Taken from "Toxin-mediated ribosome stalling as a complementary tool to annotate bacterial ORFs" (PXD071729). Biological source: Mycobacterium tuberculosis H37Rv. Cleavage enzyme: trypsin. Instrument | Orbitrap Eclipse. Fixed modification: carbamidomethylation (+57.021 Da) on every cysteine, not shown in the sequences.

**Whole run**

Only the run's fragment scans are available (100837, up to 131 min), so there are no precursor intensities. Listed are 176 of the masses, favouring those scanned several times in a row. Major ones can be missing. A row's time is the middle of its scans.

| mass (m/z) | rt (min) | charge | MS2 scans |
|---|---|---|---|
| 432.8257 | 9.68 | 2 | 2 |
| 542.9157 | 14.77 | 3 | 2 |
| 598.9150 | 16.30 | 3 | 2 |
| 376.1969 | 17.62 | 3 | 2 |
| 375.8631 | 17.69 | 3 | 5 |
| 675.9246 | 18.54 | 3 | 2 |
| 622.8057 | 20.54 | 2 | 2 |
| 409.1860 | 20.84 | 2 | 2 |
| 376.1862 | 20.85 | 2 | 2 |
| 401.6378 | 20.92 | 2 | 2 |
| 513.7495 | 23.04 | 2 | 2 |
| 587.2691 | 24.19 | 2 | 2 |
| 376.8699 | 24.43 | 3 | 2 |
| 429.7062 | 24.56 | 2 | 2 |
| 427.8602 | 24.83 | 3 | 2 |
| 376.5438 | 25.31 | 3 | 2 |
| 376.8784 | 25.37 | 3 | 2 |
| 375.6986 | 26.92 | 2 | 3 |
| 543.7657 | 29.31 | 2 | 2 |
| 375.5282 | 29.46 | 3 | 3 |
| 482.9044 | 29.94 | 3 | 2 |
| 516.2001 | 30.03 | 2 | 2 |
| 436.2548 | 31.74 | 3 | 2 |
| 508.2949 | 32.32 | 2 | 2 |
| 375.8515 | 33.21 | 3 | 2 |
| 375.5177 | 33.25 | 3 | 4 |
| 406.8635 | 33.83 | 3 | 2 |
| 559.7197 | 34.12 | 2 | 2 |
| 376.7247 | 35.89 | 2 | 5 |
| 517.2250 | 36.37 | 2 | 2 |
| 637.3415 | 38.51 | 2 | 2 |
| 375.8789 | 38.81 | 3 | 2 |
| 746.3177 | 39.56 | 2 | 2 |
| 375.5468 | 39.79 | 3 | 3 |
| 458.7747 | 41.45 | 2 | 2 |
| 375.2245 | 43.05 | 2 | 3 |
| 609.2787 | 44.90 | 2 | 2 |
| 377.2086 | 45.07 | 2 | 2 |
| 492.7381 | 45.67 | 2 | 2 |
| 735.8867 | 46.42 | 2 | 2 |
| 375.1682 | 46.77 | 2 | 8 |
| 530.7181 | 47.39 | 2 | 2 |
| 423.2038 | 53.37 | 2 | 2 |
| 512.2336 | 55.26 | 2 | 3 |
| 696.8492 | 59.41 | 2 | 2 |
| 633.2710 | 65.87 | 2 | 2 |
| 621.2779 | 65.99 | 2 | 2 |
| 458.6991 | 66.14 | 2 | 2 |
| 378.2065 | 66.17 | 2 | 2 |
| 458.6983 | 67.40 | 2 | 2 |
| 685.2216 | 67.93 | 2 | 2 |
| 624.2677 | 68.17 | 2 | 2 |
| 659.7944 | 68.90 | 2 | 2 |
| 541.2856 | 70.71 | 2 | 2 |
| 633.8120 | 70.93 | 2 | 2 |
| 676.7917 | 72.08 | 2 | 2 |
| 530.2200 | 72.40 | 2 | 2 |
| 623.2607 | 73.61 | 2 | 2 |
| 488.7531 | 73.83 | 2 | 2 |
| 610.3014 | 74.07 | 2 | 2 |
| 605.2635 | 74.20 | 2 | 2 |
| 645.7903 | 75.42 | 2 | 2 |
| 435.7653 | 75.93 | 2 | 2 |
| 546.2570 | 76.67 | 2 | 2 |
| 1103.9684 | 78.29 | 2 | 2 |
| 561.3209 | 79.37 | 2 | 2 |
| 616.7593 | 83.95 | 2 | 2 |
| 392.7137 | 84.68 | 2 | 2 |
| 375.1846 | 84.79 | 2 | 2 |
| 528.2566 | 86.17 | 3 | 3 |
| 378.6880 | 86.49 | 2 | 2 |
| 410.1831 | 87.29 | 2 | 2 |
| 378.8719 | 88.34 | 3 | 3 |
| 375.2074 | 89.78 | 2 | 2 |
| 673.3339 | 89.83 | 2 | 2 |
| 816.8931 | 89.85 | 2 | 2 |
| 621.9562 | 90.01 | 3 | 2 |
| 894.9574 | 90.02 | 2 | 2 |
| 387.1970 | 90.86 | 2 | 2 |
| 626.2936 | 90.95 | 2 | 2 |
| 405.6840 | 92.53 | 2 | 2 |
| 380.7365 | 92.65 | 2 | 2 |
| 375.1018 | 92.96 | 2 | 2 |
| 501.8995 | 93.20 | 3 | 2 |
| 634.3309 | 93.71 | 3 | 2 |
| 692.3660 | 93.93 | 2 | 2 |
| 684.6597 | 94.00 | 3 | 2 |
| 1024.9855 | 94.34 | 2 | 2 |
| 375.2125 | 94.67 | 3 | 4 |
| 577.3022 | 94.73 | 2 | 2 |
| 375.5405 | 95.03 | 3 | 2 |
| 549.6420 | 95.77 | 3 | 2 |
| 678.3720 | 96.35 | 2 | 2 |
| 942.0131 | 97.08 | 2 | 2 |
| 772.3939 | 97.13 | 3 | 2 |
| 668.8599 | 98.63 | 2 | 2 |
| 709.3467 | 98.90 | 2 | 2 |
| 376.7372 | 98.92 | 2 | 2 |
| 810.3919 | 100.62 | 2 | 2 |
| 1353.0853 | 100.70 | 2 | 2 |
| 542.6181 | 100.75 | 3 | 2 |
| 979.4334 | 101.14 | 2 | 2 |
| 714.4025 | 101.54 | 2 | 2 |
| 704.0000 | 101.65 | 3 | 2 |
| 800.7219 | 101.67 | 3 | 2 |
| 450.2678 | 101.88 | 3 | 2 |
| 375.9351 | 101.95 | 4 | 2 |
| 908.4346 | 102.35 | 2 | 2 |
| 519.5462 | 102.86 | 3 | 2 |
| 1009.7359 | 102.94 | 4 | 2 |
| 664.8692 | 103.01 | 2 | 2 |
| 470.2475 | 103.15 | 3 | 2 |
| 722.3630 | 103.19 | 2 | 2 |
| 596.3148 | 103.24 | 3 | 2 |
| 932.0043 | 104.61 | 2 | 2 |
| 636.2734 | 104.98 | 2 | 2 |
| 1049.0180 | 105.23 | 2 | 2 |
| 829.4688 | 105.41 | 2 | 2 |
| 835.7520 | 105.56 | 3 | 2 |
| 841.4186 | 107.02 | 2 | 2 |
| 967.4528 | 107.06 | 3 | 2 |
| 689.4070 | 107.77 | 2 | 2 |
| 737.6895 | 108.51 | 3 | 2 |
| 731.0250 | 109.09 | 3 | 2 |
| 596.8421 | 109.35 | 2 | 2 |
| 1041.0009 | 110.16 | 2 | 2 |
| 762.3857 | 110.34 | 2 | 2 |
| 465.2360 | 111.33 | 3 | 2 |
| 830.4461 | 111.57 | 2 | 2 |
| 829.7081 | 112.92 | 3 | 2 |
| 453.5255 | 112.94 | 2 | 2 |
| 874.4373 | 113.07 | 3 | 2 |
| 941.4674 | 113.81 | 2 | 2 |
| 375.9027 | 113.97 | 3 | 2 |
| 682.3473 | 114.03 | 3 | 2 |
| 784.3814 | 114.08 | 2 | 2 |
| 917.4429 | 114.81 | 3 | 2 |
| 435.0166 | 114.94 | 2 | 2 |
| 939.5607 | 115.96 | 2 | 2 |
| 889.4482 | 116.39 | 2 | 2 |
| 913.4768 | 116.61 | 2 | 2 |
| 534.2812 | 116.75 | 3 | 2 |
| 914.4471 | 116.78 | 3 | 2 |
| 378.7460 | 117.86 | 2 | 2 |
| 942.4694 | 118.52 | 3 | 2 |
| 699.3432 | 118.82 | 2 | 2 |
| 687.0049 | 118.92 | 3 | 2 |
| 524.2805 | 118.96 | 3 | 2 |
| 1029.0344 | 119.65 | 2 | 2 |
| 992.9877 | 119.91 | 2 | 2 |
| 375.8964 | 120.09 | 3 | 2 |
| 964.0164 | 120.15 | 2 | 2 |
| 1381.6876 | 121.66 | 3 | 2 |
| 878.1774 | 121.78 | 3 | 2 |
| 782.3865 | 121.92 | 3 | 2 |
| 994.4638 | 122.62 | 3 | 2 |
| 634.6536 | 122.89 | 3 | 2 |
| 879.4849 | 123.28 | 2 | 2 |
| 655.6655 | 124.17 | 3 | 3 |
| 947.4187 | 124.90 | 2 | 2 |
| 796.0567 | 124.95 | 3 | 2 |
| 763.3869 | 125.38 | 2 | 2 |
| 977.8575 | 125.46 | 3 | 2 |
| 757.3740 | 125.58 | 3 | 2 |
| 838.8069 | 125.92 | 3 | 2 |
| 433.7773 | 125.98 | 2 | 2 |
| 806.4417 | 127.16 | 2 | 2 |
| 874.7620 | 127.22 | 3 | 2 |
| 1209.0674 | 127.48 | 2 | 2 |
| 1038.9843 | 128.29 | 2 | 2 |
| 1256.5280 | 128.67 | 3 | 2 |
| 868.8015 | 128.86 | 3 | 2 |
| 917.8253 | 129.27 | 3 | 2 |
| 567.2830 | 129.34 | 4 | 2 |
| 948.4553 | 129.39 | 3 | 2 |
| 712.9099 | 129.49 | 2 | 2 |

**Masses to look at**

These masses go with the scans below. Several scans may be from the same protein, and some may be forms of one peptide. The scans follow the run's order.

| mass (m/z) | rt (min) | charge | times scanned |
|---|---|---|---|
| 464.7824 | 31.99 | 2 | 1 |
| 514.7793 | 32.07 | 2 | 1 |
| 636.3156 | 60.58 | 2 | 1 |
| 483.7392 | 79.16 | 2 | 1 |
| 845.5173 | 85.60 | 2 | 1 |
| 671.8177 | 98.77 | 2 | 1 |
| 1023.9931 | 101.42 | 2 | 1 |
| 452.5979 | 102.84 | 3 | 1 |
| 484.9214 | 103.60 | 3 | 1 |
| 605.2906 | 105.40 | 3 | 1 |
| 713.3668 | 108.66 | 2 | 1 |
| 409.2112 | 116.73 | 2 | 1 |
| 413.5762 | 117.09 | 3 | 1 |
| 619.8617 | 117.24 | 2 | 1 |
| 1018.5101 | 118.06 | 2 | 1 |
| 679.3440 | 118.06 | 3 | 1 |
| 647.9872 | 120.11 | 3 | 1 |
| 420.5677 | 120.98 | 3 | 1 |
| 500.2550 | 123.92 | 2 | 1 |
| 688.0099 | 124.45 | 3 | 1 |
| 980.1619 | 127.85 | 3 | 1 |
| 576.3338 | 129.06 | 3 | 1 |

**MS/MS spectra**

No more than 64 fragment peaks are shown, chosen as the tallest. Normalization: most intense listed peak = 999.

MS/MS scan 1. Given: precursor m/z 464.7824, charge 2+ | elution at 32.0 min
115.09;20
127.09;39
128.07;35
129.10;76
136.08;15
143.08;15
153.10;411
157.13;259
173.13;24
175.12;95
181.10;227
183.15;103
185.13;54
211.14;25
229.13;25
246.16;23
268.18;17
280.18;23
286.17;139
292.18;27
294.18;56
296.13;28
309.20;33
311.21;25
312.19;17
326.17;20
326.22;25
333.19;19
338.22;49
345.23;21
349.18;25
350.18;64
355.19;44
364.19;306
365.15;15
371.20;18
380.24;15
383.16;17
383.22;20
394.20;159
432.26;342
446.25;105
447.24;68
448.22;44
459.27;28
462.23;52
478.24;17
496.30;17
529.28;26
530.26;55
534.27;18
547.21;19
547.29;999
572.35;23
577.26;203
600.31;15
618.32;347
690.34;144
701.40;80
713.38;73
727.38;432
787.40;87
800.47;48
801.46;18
Top candidate: KVELAAAAR (90%)
Identified fragments:
- y1, 175.12
- b2-17, 211.14
- y2-17, 229.13
- y2, 246.16
- y4-17, 371.20
- y5, 459.27
- y6, 572.35
- y7, 701.40
- y8, 800.47

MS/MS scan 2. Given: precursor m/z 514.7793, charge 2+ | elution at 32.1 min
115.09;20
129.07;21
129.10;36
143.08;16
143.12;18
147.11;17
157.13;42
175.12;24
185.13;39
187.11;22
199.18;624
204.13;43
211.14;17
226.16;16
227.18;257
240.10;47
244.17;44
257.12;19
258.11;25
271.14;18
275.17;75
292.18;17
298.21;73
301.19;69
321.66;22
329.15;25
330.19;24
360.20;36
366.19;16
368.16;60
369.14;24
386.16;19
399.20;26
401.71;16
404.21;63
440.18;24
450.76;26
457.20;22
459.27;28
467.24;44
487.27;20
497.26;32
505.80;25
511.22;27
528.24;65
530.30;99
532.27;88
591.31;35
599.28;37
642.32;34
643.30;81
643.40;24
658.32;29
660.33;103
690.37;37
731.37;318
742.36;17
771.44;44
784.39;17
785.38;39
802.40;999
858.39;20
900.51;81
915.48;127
Top candidate: EQQIAVANR (90%)
Identified fragments:
- y1, 175.12
- b2-18, 240.10
- b2, 258.11
- y3, 360.20
- b3-18, 368.16
- b3-17, 369.14
- b3, 386.16
- y4, 459.27
- y5, 530.30
- y7, 771.44
Likely co-fragmented peptide: LLAAQQEAGK (2+), giving y1 147.11, y2 204.13, b2 227.18, y3 275.17, b3 298.21, y4 404.21, y5 532.27, y6 660.33, y7 731.37, y8 802.40, y9 915.48

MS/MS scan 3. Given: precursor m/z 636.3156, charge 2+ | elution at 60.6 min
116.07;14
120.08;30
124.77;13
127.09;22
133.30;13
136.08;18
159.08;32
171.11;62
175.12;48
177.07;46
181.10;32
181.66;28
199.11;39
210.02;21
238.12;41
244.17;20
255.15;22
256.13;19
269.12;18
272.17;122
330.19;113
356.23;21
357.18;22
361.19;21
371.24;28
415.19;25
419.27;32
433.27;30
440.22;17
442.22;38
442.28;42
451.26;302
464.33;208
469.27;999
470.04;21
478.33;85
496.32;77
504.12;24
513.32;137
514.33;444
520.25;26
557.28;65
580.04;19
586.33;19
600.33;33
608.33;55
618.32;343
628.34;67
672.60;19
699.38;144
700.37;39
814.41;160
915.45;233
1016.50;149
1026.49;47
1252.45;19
Top candidate: TGPTTDADAAVPR (99%)
Identified fragments:
- b2, 159.08
- y1, 175.12
- b3-18, 238.12
- y2-17, 255.15
- b3, 256.13
- y2, 272.17
- b4, 357.18
- y3, 371.24
- internal-PTTD, 415.19
- b5-18, 440.22
- y4, 442.28
- y5, 513.32
- y11(2+), 557.28
- y6, 628.34
- y7, 699.38
- y8, 814.41
- y9, 915.45
- y10, 1016.50

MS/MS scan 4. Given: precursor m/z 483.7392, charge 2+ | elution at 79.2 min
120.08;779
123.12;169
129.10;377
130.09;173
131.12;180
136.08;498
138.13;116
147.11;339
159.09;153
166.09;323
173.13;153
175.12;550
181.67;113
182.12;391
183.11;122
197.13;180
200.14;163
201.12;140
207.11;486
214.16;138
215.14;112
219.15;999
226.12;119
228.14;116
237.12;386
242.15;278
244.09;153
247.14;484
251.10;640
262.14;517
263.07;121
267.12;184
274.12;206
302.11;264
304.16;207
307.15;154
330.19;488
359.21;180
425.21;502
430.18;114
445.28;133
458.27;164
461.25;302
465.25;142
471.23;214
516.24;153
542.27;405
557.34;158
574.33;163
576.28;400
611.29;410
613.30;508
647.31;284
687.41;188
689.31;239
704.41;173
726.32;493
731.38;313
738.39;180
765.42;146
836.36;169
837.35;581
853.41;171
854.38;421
Top candidate: M[+15.9949]DFVVPSR (90%)
Identified fragments:
- F immonium, 120.08
- y1, 175.12
- b2, 263.07
- y3, 359.21
- y4, 458.27
- y5, 557.34
- y6, 704.41

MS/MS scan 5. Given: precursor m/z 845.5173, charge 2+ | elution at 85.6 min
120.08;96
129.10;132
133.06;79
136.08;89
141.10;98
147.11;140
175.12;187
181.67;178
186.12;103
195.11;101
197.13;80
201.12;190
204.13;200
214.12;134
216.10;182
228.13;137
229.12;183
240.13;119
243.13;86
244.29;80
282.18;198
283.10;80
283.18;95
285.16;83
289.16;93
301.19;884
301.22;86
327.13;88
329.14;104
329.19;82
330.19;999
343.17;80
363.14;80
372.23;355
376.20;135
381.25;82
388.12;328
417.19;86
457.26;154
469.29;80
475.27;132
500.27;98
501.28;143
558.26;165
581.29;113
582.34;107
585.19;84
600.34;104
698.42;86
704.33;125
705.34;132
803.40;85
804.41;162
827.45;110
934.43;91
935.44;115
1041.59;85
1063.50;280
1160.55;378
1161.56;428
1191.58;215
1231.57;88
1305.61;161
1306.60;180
Top candidate: unidentified

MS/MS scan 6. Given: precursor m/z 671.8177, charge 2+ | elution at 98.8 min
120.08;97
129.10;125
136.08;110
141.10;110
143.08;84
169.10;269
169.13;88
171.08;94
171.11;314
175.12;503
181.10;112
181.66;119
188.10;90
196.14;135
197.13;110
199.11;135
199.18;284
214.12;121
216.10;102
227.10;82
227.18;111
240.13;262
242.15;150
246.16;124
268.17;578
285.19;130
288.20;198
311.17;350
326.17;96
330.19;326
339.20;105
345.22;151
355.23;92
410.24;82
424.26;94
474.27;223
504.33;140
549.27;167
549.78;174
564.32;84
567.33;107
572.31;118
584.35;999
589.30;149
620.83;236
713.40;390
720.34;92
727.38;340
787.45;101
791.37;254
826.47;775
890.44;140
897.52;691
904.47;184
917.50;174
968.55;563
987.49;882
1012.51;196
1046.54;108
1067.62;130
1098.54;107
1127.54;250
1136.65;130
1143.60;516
Top candidate: NTDGEVYFELR (90%)
Identified fragments:
- F immonium, 120.08
- Y immonium, 136.08
- y1, 175.12
- a2, 188.10
- b2, 216.10
- y2, 288.20
- y4, 564.32
- y5, 727.38
- y8, 1012.51
- y9, 1127.54
Likely co-fragmented peptide: LIQPVAMDEGLR (2+), giving b2 227.18, y3 345.22, b3 355.23, y4 474.27, y5 589.30, y6 720.34, y7 791.37, y8 890.44, y9 987.49

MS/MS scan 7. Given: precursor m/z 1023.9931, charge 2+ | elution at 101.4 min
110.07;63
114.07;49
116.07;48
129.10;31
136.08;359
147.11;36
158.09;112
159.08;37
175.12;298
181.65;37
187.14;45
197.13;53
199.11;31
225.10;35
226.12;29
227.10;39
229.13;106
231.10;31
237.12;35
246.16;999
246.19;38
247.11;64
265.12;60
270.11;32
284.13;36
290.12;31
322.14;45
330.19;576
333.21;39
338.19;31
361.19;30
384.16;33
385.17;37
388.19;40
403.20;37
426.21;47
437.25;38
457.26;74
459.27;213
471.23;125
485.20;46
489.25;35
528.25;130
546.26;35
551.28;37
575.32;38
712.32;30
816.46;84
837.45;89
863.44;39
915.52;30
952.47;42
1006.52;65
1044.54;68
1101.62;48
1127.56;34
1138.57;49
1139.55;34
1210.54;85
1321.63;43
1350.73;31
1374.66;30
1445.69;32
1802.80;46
Top candidate: [-17.0265]-QIYTGYTERDYVTIDAR (99%)
Identified fragments:
- Y immonium, 136.08
- y1-17, 158.09
- internal-TG, 159.08
- y1, 175.12
- a2, 197.13
- y2-17, 229.13
- internal-TE, 231.10
- internal-YT-28, 237.12
- y2, 246.16
- internal-YT-18, 247.11
- internal-YT, 265.12
- internal-YTG, 322.14
- y3, 361.19
- b3, 388.19
- b4-18, 471.23
- b5-18, 528.25
- b5, 546.26
- y5, 575.32
- y7, 837.45
- y8, 952.47
- b10, 1210.54
- y11-17, 1321.63

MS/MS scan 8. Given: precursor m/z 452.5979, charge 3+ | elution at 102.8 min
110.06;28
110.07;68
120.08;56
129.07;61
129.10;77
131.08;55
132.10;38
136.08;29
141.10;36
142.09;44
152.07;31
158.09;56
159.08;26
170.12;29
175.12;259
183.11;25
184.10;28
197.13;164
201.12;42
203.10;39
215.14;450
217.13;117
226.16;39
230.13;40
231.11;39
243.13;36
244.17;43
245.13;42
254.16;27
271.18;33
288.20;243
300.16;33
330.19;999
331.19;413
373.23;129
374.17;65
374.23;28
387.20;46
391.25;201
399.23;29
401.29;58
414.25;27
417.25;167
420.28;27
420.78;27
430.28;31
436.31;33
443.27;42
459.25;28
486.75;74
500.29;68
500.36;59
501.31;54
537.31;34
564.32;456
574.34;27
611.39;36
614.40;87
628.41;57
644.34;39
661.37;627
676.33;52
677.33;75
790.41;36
Top candidate: VAEVVLETLGTPK (50%); or something else (50%)
Identified fragments:
- y1-18, 129.10
- y2-18, 226.16
- y2, 244.17
- b3, 300.16
- b4, 399.23
- b6, 611.39

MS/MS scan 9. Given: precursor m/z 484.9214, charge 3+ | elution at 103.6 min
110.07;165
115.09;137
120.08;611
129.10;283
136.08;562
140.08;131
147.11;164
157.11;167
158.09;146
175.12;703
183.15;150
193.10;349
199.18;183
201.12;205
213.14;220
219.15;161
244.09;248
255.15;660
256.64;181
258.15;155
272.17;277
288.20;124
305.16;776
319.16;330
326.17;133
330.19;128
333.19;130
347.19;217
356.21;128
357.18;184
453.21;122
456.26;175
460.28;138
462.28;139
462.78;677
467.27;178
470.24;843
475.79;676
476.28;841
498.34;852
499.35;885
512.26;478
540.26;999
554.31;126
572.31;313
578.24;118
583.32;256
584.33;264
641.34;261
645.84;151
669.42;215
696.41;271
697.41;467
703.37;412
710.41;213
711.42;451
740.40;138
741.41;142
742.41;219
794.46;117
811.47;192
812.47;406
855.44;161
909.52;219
Top candidate: YRGYPIDQLAEK (90%)
Identified fragments:
- y1-18, 129.10
- Y immonium, 136.08
- y1, 147.11
- y2-18, 258.15
- b5(2+), 319.16
- y3, 347.19
- y4, 460.28
- a4, 512.26
- b4, 540.26
- y6, 703.37
Likely co-fragmented peptide: RTPDLLPR (2+), giving y1 175.12, y2 272.17, b4 470.24, y4 498.34, b5 583.32, b6 696.41, y7 811.47

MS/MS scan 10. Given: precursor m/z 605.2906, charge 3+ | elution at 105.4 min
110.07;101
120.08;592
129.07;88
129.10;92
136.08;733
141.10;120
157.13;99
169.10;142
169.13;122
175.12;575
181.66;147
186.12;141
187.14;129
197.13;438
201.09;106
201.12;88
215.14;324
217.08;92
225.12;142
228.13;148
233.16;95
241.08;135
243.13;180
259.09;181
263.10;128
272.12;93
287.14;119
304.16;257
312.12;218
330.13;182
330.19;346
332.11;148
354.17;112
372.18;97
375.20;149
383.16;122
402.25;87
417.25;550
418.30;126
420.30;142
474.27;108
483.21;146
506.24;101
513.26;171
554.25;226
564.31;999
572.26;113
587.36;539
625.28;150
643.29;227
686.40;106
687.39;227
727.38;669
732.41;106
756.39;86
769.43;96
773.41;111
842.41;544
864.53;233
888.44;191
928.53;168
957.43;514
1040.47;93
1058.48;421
Top candidate: ELEEAALTDDYFIER (99%)
Identified fragments:
- F immonium, 120.08
- Y immonium, 136.08
- y1, 175.12
- internal-EA, 201.09
- a2, 215.14
- internal-TD, 217.08
- b2-18, 225.12
- internal-EE-18, 241.08
- b2, 243.13
- internal-EE, 259.09
- internal-EAA, 272.12
- y2-17, 287.14
- y2, 304.16
- internal-EEA-18, 312.12
- internal-EEA, 330.13
- internal-TDD, 332.11
- b3-18, 354.17
- b3, 372.18
- y3, 417.25
- b4-18, 483.21
- b5-18, 554.25
- y4, 564.31
- b5, 572.26
- b6-18, 625.28
- b6, 643.29
- y5, 727.38
- y6, 842.41
- y7, 957.43
- y8-18, 1040.47
- y8, 1058.48

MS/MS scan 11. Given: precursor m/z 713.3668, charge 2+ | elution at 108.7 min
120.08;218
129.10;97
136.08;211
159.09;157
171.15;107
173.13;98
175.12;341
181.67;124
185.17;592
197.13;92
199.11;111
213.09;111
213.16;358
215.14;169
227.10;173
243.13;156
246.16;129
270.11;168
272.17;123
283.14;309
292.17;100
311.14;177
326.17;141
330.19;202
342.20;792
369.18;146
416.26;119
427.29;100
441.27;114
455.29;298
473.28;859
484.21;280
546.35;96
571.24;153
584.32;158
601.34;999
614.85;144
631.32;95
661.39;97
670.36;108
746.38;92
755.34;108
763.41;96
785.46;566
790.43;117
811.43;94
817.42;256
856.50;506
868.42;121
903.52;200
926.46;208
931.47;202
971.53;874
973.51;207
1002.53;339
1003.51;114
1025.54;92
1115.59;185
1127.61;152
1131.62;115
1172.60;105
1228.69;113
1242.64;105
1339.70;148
Top candidate: FYLANSVEMVPR (90%)
Identified fragments:
- F immonium, 120.08
- Y immonium, 136.08
- y1, 175.12
- y2, 272.17
- a2, 283.14
- b2, 311.14
- y5, 631.32
- y7, 817.42
- y8, 931.47
- y10, 1115.59
Likely co-fragmented peptide: VIEIVGTSPDGVDAAIQGGLAR (3+), giving b2 213.16, y2 246.16, b3 342.20, y4 416.26, b4 455.29, y5 473.28, y6 601.34, y8 785.46, y9 856.50, y10 971.53, y12 1127.61, y13 1242.64, y14 1339.70

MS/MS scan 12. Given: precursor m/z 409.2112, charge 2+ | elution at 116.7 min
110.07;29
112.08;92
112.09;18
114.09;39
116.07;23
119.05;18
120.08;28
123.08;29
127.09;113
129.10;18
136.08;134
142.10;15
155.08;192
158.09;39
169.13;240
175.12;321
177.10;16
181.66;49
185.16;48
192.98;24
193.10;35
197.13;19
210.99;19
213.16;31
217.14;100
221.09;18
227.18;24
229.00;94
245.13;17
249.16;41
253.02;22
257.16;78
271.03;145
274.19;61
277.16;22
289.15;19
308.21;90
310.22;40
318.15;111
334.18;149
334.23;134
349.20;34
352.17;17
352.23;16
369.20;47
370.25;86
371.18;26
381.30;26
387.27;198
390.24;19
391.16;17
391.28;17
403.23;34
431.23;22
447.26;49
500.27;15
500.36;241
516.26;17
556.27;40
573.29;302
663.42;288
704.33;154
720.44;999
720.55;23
Top candidate: LMGFGHR (95%)
Identified fragments:
- H immonium, 110.07
- F immonium, 120.08
- y1-17, 158.09
- y1, 175.12
- a2, 217.14
- b2, 245.13
- y3-17, 352.17
- y3, 369.20
- y4, 516.26
- y5-17, 556.27
- y5, 573.29
- y6, 704.33

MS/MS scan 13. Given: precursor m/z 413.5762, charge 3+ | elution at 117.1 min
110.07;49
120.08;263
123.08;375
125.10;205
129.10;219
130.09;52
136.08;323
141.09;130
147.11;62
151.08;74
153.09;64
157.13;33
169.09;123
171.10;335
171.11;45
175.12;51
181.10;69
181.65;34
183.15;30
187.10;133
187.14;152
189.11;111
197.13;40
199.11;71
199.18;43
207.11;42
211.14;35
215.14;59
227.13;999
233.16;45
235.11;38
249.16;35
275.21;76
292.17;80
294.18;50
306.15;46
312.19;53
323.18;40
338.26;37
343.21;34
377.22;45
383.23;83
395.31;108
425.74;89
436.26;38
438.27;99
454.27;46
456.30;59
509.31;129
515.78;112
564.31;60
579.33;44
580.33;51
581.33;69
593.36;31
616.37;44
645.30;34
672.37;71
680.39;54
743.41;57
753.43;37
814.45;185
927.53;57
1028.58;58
Top candidate: LPTIAAYAYKK (99%)
Identified fragments:
- y1-18, 129.10
- y1-17, 130.09
- Y immonium, 136.08
- y1, 147.11
- a2, 183.15
- b2, 211.14
- y2, 275.21
- b3-18, 294.18
- internal-AAY, 306.15
- b3, 312.19
- internal-PTIA, 383.23
- y3, 438.27
- internal-PTIAA, 454.27
- y4, 509.31
- y5, 672.37
- y6, 743.41
- y7, 814.45
- y8, 927.53
- y9, 1028.58
Likely co-fragmented peptide: LYGNLSHLAPR (3+), giving y1 175.12, y3 343.21, y4 456.30, y5 593.36, y6 680.39

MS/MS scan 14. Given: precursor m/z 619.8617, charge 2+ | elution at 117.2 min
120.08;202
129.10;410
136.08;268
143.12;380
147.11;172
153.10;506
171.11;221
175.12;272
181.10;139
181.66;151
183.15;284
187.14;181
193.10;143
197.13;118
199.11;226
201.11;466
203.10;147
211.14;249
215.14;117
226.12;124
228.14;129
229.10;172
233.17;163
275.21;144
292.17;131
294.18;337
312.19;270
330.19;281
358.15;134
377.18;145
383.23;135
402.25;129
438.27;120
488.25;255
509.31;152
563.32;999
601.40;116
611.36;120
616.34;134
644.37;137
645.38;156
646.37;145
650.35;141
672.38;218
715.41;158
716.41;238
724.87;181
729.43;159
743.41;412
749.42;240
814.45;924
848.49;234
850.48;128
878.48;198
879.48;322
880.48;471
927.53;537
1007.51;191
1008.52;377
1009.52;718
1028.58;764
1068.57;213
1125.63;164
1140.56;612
Same neutral mass as scan 13, at another charge and at about the same time. The peaks in common include scan 13's y2, y3, y4, y5, y6, y7, y8 and y9.
Top candidate: LPTIAAYAYKK (99%)
Identified fragments:
- y1-18, 129.10
- Y immonium, 136.08
- y1, 147.11
- a2, 183.15
- b2, 211.14
- y2, 275.21
- b3-18, 294.18
- b3, 312.19
- internal-AAYA, 377.18
- internal-PTIA, 383.23
- y3, 438.27
- y4, 509.31
- y10(2+), 563.32
- y5, 672.38
- y6, 743.41
- y7, 814.45
- y8, 927.53
- y9, 1028.58
- y10, 1125.63
Likely co-fragmented peptide: GIGYVVDLQFK (2+), giving b2 171.11, b3 228.14, y5 650.35, y6 749.42, y7 848.49, y9 1068.57

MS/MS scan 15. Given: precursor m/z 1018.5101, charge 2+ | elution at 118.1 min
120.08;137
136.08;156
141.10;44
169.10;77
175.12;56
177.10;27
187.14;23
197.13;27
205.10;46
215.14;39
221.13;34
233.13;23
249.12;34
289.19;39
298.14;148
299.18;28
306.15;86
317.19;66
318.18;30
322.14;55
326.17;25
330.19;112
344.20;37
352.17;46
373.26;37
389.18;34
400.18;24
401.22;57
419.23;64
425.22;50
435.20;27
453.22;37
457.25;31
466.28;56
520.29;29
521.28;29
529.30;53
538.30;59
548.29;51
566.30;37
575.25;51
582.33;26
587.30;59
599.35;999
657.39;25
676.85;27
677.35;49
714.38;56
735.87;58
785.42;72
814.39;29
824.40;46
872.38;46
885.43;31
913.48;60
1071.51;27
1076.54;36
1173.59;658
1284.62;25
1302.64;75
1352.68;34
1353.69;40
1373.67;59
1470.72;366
Top candidate: LTFGFPAEPYQADPEVVR (99%)
Identified fragments:
- F immonium, 120.08
- Y immonium, 136.08
- internal-PA-28, 141.10
- internal-PA, 169.10
- y1, 175.12
- internal-FG-28, 177.10
- a2, 187.14
- b2-18, 197.13
- internal-FG, 205.10
- b2, 215.14
- internal-TF-28, 221.13
- internal-TF, 249.12
- internal-PAE, 298.14
- internal-TFG, 306.15
- internal-PEV, 326.17
- b3-18, 344.20
- internal-FGF, 352.17
- y3, 373.26
- internal-PYQ, 389.18
- b4-18, 401.22
- b4, 419.23
- internal-TFGF, 453.22
- a5, 538.30
- b5-18, 548.29
- b5, 566.30
- internal-PYQAD, 575.25
- y5-17, 582.33
- y10(2+), 587.30
- y5, 599.35
- y6, 714.38
- y13(2+), 735.87
- y7, 785.42
- y8, 913.48
- y9, 1076.54
- y10, 1173.59
- y11-18, 1284.62
- y11, 1302.64
- y12, 1373.67
- y13, 1470.72

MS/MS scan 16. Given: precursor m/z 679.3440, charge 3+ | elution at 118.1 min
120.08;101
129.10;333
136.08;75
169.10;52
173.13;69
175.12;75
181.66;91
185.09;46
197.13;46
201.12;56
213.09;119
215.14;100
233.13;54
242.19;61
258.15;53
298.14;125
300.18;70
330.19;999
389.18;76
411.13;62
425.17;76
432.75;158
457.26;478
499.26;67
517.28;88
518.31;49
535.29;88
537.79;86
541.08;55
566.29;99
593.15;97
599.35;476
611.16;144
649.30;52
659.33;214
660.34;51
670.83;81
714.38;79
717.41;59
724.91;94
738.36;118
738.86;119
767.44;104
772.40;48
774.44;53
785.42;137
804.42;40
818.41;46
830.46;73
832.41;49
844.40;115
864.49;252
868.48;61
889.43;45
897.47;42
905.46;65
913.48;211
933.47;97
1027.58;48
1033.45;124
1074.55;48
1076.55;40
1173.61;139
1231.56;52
Same neutral mass as scan 15, in a different charge state and at about the same time. The peaks in common include scan 15's b5, y1, y5, y6, y7, y8, y9 and y10.
Top candidate: LTFGFPAEPYQADPEVVR (99%)
Identified fragments:
- F immonium, 120.08
- Y immonium, 136.08
- y1, 175.12
- b2-18, 197.13
- b2, 215.14
- internal-PAE, 298.14
- y5(2+), 300.18
- internal-PYQ, 389.18
- b5, 566.29
- y5, 599.35
- y6, 714.38
- y7, 785.42
- y8, 913.48
- y9, 1076.55
- y10, 1173.61

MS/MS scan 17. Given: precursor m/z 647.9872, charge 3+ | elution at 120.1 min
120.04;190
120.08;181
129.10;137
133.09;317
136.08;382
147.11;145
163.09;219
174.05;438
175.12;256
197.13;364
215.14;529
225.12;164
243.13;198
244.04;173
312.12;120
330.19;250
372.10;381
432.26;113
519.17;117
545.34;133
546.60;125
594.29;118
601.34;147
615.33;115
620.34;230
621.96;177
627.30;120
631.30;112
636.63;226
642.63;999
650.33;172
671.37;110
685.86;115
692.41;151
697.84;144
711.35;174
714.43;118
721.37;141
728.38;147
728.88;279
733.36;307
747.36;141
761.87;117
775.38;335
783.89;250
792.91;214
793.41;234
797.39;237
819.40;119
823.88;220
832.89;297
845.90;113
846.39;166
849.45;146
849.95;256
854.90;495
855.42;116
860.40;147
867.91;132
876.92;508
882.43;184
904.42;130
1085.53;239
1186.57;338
Relative to scan 10, the neutral mass is about 128.09 Da heavier. Shared peaks include that scan's b2. Moved by the same mass: that scan's y2 to 432.26 (y3 here), y3 to 545.34 (y4 here), y4 to 692.41 (y5 here), y7 to 1085.53 (y8 here), y8 to 1186.57 (y9 here).
Top candidate: ELEEAALTDDYFIERK (99%)
Identified fragments:
- F immonium, 120.08
- y1-18, 129.10
- Y immonium, 136.08
- y1, 147.11
- a2, 215.14
- b2-18, 225.12
- b2, 243.13
- y3, 432.26
- y4, 545.34
- y10(2+), 650.33
- y11(2+), 685.86
- y5, 692.41
- y12(2+), 721.37
- y8, 1085.53
- y9, 1186.57

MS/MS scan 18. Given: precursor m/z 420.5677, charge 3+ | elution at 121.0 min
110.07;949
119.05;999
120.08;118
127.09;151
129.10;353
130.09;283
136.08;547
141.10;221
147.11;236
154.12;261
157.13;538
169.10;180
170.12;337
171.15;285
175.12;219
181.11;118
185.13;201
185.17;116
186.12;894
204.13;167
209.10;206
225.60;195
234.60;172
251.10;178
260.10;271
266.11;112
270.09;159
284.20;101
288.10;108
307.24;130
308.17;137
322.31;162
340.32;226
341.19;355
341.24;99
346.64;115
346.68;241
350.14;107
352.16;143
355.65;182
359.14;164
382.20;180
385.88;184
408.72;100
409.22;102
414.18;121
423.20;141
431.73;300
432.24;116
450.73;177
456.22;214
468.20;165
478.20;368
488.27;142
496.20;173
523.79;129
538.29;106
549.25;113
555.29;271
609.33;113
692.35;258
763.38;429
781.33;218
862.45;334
Top candidate: NVAIVAHVDHGK (99%)
Identified fragments:
- H immonium, 110.07
- y1-18, 129.10
- y1-17, 130.09
- y1, 147.11
- a2, 186.12
- y2, 204.13
- internal-VAI, 284.20
- internal-VAH, 308.17
- y3, 341.19
- y6(2+), 346.68
- internal-HVD, 352.16
- y7(2+), 382.20
- internal-AHVD, 423.20
- y8(2+), 431.73
- y4, 456.22
- y9(2+), 488.27
- y10(2+), 523.79
- y5, 555.29
- y6, 692.35
- y7, 763.38
- y8, 862.45

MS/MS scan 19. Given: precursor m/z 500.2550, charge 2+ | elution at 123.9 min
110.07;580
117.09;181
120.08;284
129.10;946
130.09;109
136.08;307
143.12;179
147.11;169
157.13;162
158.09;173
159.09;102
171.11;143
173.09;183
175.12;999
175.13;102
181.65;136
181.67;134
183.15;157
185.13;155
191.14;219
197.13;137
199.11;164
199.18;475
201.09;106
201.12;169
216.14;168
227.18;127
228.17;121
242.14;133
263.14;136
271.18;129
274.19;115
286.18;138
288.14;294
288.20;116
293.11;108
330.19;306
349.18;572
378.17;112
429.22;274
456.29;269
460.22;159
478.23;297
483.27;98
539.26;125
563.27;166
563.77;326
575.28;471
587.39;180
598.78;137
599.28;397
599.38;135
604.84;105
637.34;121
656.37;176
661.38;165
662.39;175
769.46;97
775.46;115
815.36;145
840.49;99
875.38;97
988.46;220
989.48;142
Top candidate: no confident match

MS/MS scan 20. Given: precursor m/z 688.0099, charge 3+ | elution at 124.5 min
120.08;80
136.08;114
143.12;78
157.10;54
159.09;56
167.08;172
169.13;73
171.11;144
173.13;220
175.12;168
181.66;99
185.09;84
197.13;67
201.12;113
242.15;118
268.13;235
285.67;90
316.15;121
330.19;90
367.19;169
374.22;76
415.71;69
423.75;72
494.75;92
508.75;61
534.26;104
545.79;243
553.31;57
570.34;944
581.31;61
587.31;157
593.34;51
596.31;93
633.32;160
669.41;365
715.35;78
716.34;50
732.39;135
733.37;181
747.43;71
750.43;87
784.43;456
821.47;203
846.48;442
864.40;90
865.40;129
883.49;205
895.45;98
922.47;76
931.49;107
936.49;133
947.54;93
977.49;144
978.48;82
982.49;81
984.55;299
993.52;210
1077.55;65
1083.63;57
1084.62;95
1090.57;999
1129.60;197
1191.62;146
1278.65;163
Top candidate: EYKDIVGQFSYVVETER (90%)
Identified fragments:
- F immonium, 120.08
- Y immonium, 136.08
- y1, 175.12
- y4, 534.26
- y5, 633.32
- b12(2+), 715.35
- y6, 732.39
- y7, 895.45
- y8, 982.49
Likely co-fragmented peptide: VAAAGFDTMLVTVDVPVAGAR (3+), giving b2 171.11, b3 242.15, y4 374.22, y6 570.34, y7 669.41, y8 784.43, y9 883.49, y10 984.55

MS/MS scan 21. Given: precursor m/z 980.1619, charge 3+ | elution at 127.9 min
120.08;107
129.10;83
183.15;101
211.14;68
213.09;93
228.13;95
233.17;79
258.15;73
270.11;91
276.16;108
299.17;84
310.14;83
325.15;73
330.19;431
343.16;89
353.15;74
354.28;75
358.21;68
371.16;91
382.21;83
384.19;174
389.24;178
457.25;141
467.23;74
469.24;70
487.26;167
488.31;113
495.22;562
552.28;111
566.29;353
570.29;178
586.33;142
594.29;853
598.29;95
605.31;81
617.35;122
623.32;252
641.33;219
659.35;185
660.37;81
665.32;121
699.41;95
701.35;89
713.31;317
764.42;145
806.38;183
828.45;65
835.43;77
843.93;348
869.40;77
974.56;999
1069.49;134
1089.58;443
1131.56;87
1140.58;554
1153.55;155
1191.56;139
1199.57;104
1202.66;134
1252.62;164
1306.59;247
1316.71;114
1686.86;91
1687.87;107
Top candidate: AGVASTTAPPDGQVPDGTNLDPLFEVLEK (99%)
Identified fragments:
- F immonium, 120.08
- y1-18, 129.10
- internal-PL-28, 183.15
- internal-PL, 211.14
- internal-PD, 213.09
- b3, 228.13
- y2-18, 258.15
- internal-PDG, 270.11
- y2, 276.16
- b4, 299.17
- internal-PPD, 310.14
- internal-NLD, 343.16
- internal-PLF, 358.21
- internal-PDGT, 371.16
- internal-GQVP, 382.21
- y3, 389.24
- b6-18, 469.24
- b6, 487.26
- y4, 488.31
- internal-PPDGQ, 495.22
- b7-18, 570.29
- internal-PLFEV, 586.33
- internal-PPDGQV, 594.29
- internal-PDGTNL, 598.29
- y5, 617.35
- b8-18, 641.33
- internal-PLFEVL, 699.41
- y6, 764.42
- b10-18, 835.43
- y15(2+), 843.93
- y8, 974.56
- y9, 1089.58
- y21-18(2+), 1131.56
- y21(2+), 1140.58
- b13, 1153.55
- y10, 1202.66
- b14, 1252.62
- y11, 1316.71
- y15, 1686.86
- y15 isotope, 1687.87

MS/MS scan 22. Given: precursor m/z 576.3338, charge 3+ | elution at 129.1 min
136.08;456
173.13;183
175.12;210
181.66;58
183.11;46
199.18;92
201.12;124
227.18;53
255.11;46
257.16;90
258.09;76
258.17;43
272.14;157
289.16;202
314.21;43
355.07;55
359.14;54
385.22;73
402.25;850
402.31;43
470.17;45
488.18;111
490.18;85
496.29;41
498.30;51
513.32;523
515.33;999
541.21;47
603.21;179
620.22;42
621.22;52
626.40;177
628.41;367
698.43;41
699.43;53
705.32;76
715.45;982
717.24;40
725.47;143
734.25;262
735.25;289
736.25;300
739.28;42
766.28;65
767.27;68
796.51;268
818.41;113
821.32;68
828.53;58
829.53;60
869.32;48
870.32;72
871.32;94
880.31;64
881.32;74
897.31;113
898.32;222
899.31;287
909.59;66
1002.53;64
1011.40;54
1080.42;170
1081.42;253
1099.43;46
Top candidate: AGVEYGQLLAVLPLQR (90%)
Identified fragments:
- Y immonium, 136.08
- y1, 175.12
- y4(2+), 257.16
- y4-17, 496.29
- y4, 513.32
- y5, 626.40
- b7, 705.32
- y6, 725.47
- y7, 796.51
- b8, 818.41
- y8, 909.59
- b10, 1002.53
Likely co-fragmented peptide: MPCTEDYLSLILNR (3+), giving y2 289.16, y3 402.25, b4 490.18, y4 515.33, y5 628.41, y6 715.45, b6 734.25, y7 828.53, b7 897.31

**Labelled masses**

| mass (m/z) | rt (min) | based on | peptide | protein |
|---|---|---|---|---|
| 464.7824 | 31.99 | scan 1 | KVELAAAAR | typA |
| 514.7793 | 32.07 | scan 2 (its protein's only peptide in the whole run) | EQQIAVANR | rpfC (rests on one peptide) |
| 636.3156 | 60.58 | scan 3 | TGPTTDADAAVPR | pdtaR |
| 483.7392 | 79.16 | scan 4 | M[+15.9949]DFVVPSR | typA |
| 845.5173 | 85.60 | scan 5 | unknown | - |
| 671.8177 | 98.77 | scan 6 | NTDGEVYFELR | Rv2901c |
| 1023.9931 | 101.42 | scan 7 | [-17.0265]-QIYTGYTERDYVTIDAR | gltA2 |
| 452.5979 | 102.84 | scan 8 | VAEVVLETLGTPK (uncertain) | pdtaR, if the peptide is right |
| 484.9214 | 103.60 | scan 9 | YRGYPIDQLAEK | gltA2 |
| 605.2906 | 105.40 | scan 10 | ELEEAALTDDYFIER | gltA2 |
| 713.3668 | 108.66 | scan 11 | FYLANSVEMVPR | Rv2901c |
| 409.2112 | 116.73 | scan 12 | LMGFGHR | gltA2 (or a close relative) |
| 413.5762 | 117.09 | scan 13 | LPTIAAYAYKK | gltA2 |
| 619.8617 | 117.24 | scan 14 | LPTIAAYAYKK | gltA2 |
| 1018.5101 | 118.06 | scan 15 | LTFGFPAEPYQADPEVVR | gltA2 |
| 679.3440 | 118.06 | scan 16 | LTFGFPAEPYQADPEVVR | gltA2 |
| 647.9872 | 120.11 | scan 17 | ELEEAALTDDYFIERK | gltA2 |
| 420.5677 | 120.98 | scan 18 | NVAIVAHVDHGK | typA |
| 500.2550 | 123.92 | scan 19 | unknown | - |
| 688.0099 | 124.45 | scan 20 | EYKDIVGQFSYVVETER | Rv2901c |
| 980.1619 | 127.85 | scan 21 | AGVASTTAPPDGQVPDGTNLDPLFEVLEK | typA |
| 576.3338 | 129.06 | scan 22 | AGVEYGQLLAVLPLQR | Alpha/beta hydrolase (O05294) |

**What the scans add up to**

- Scans 1, 4, 18 and 21: 4 peptides of Large ribosomal subunit assembly factor BipA (typA, O06563). These scans cover residues 5-16, 181-209, 460-467 and 609-617 of its 628 residues.
- Scans 6, 11 and 20: 3 peptides of Uncharacterized protein Rv2901c (Rv2901c, P9WL27). These scans cover residues 20-36 and 38-60 of its 101 residues.
- Scans 7, 9, 10, 12, 13, 14, 15, 16 and 17: 7 peptides of Citrate synthase 1 (gltA2, P9WPD5). These scans cover residues 71-82, 171-181, 203-220, 304-310, 345-360 and 415-431 of its 431 residues. 1 of the peptides could also come from a close relative.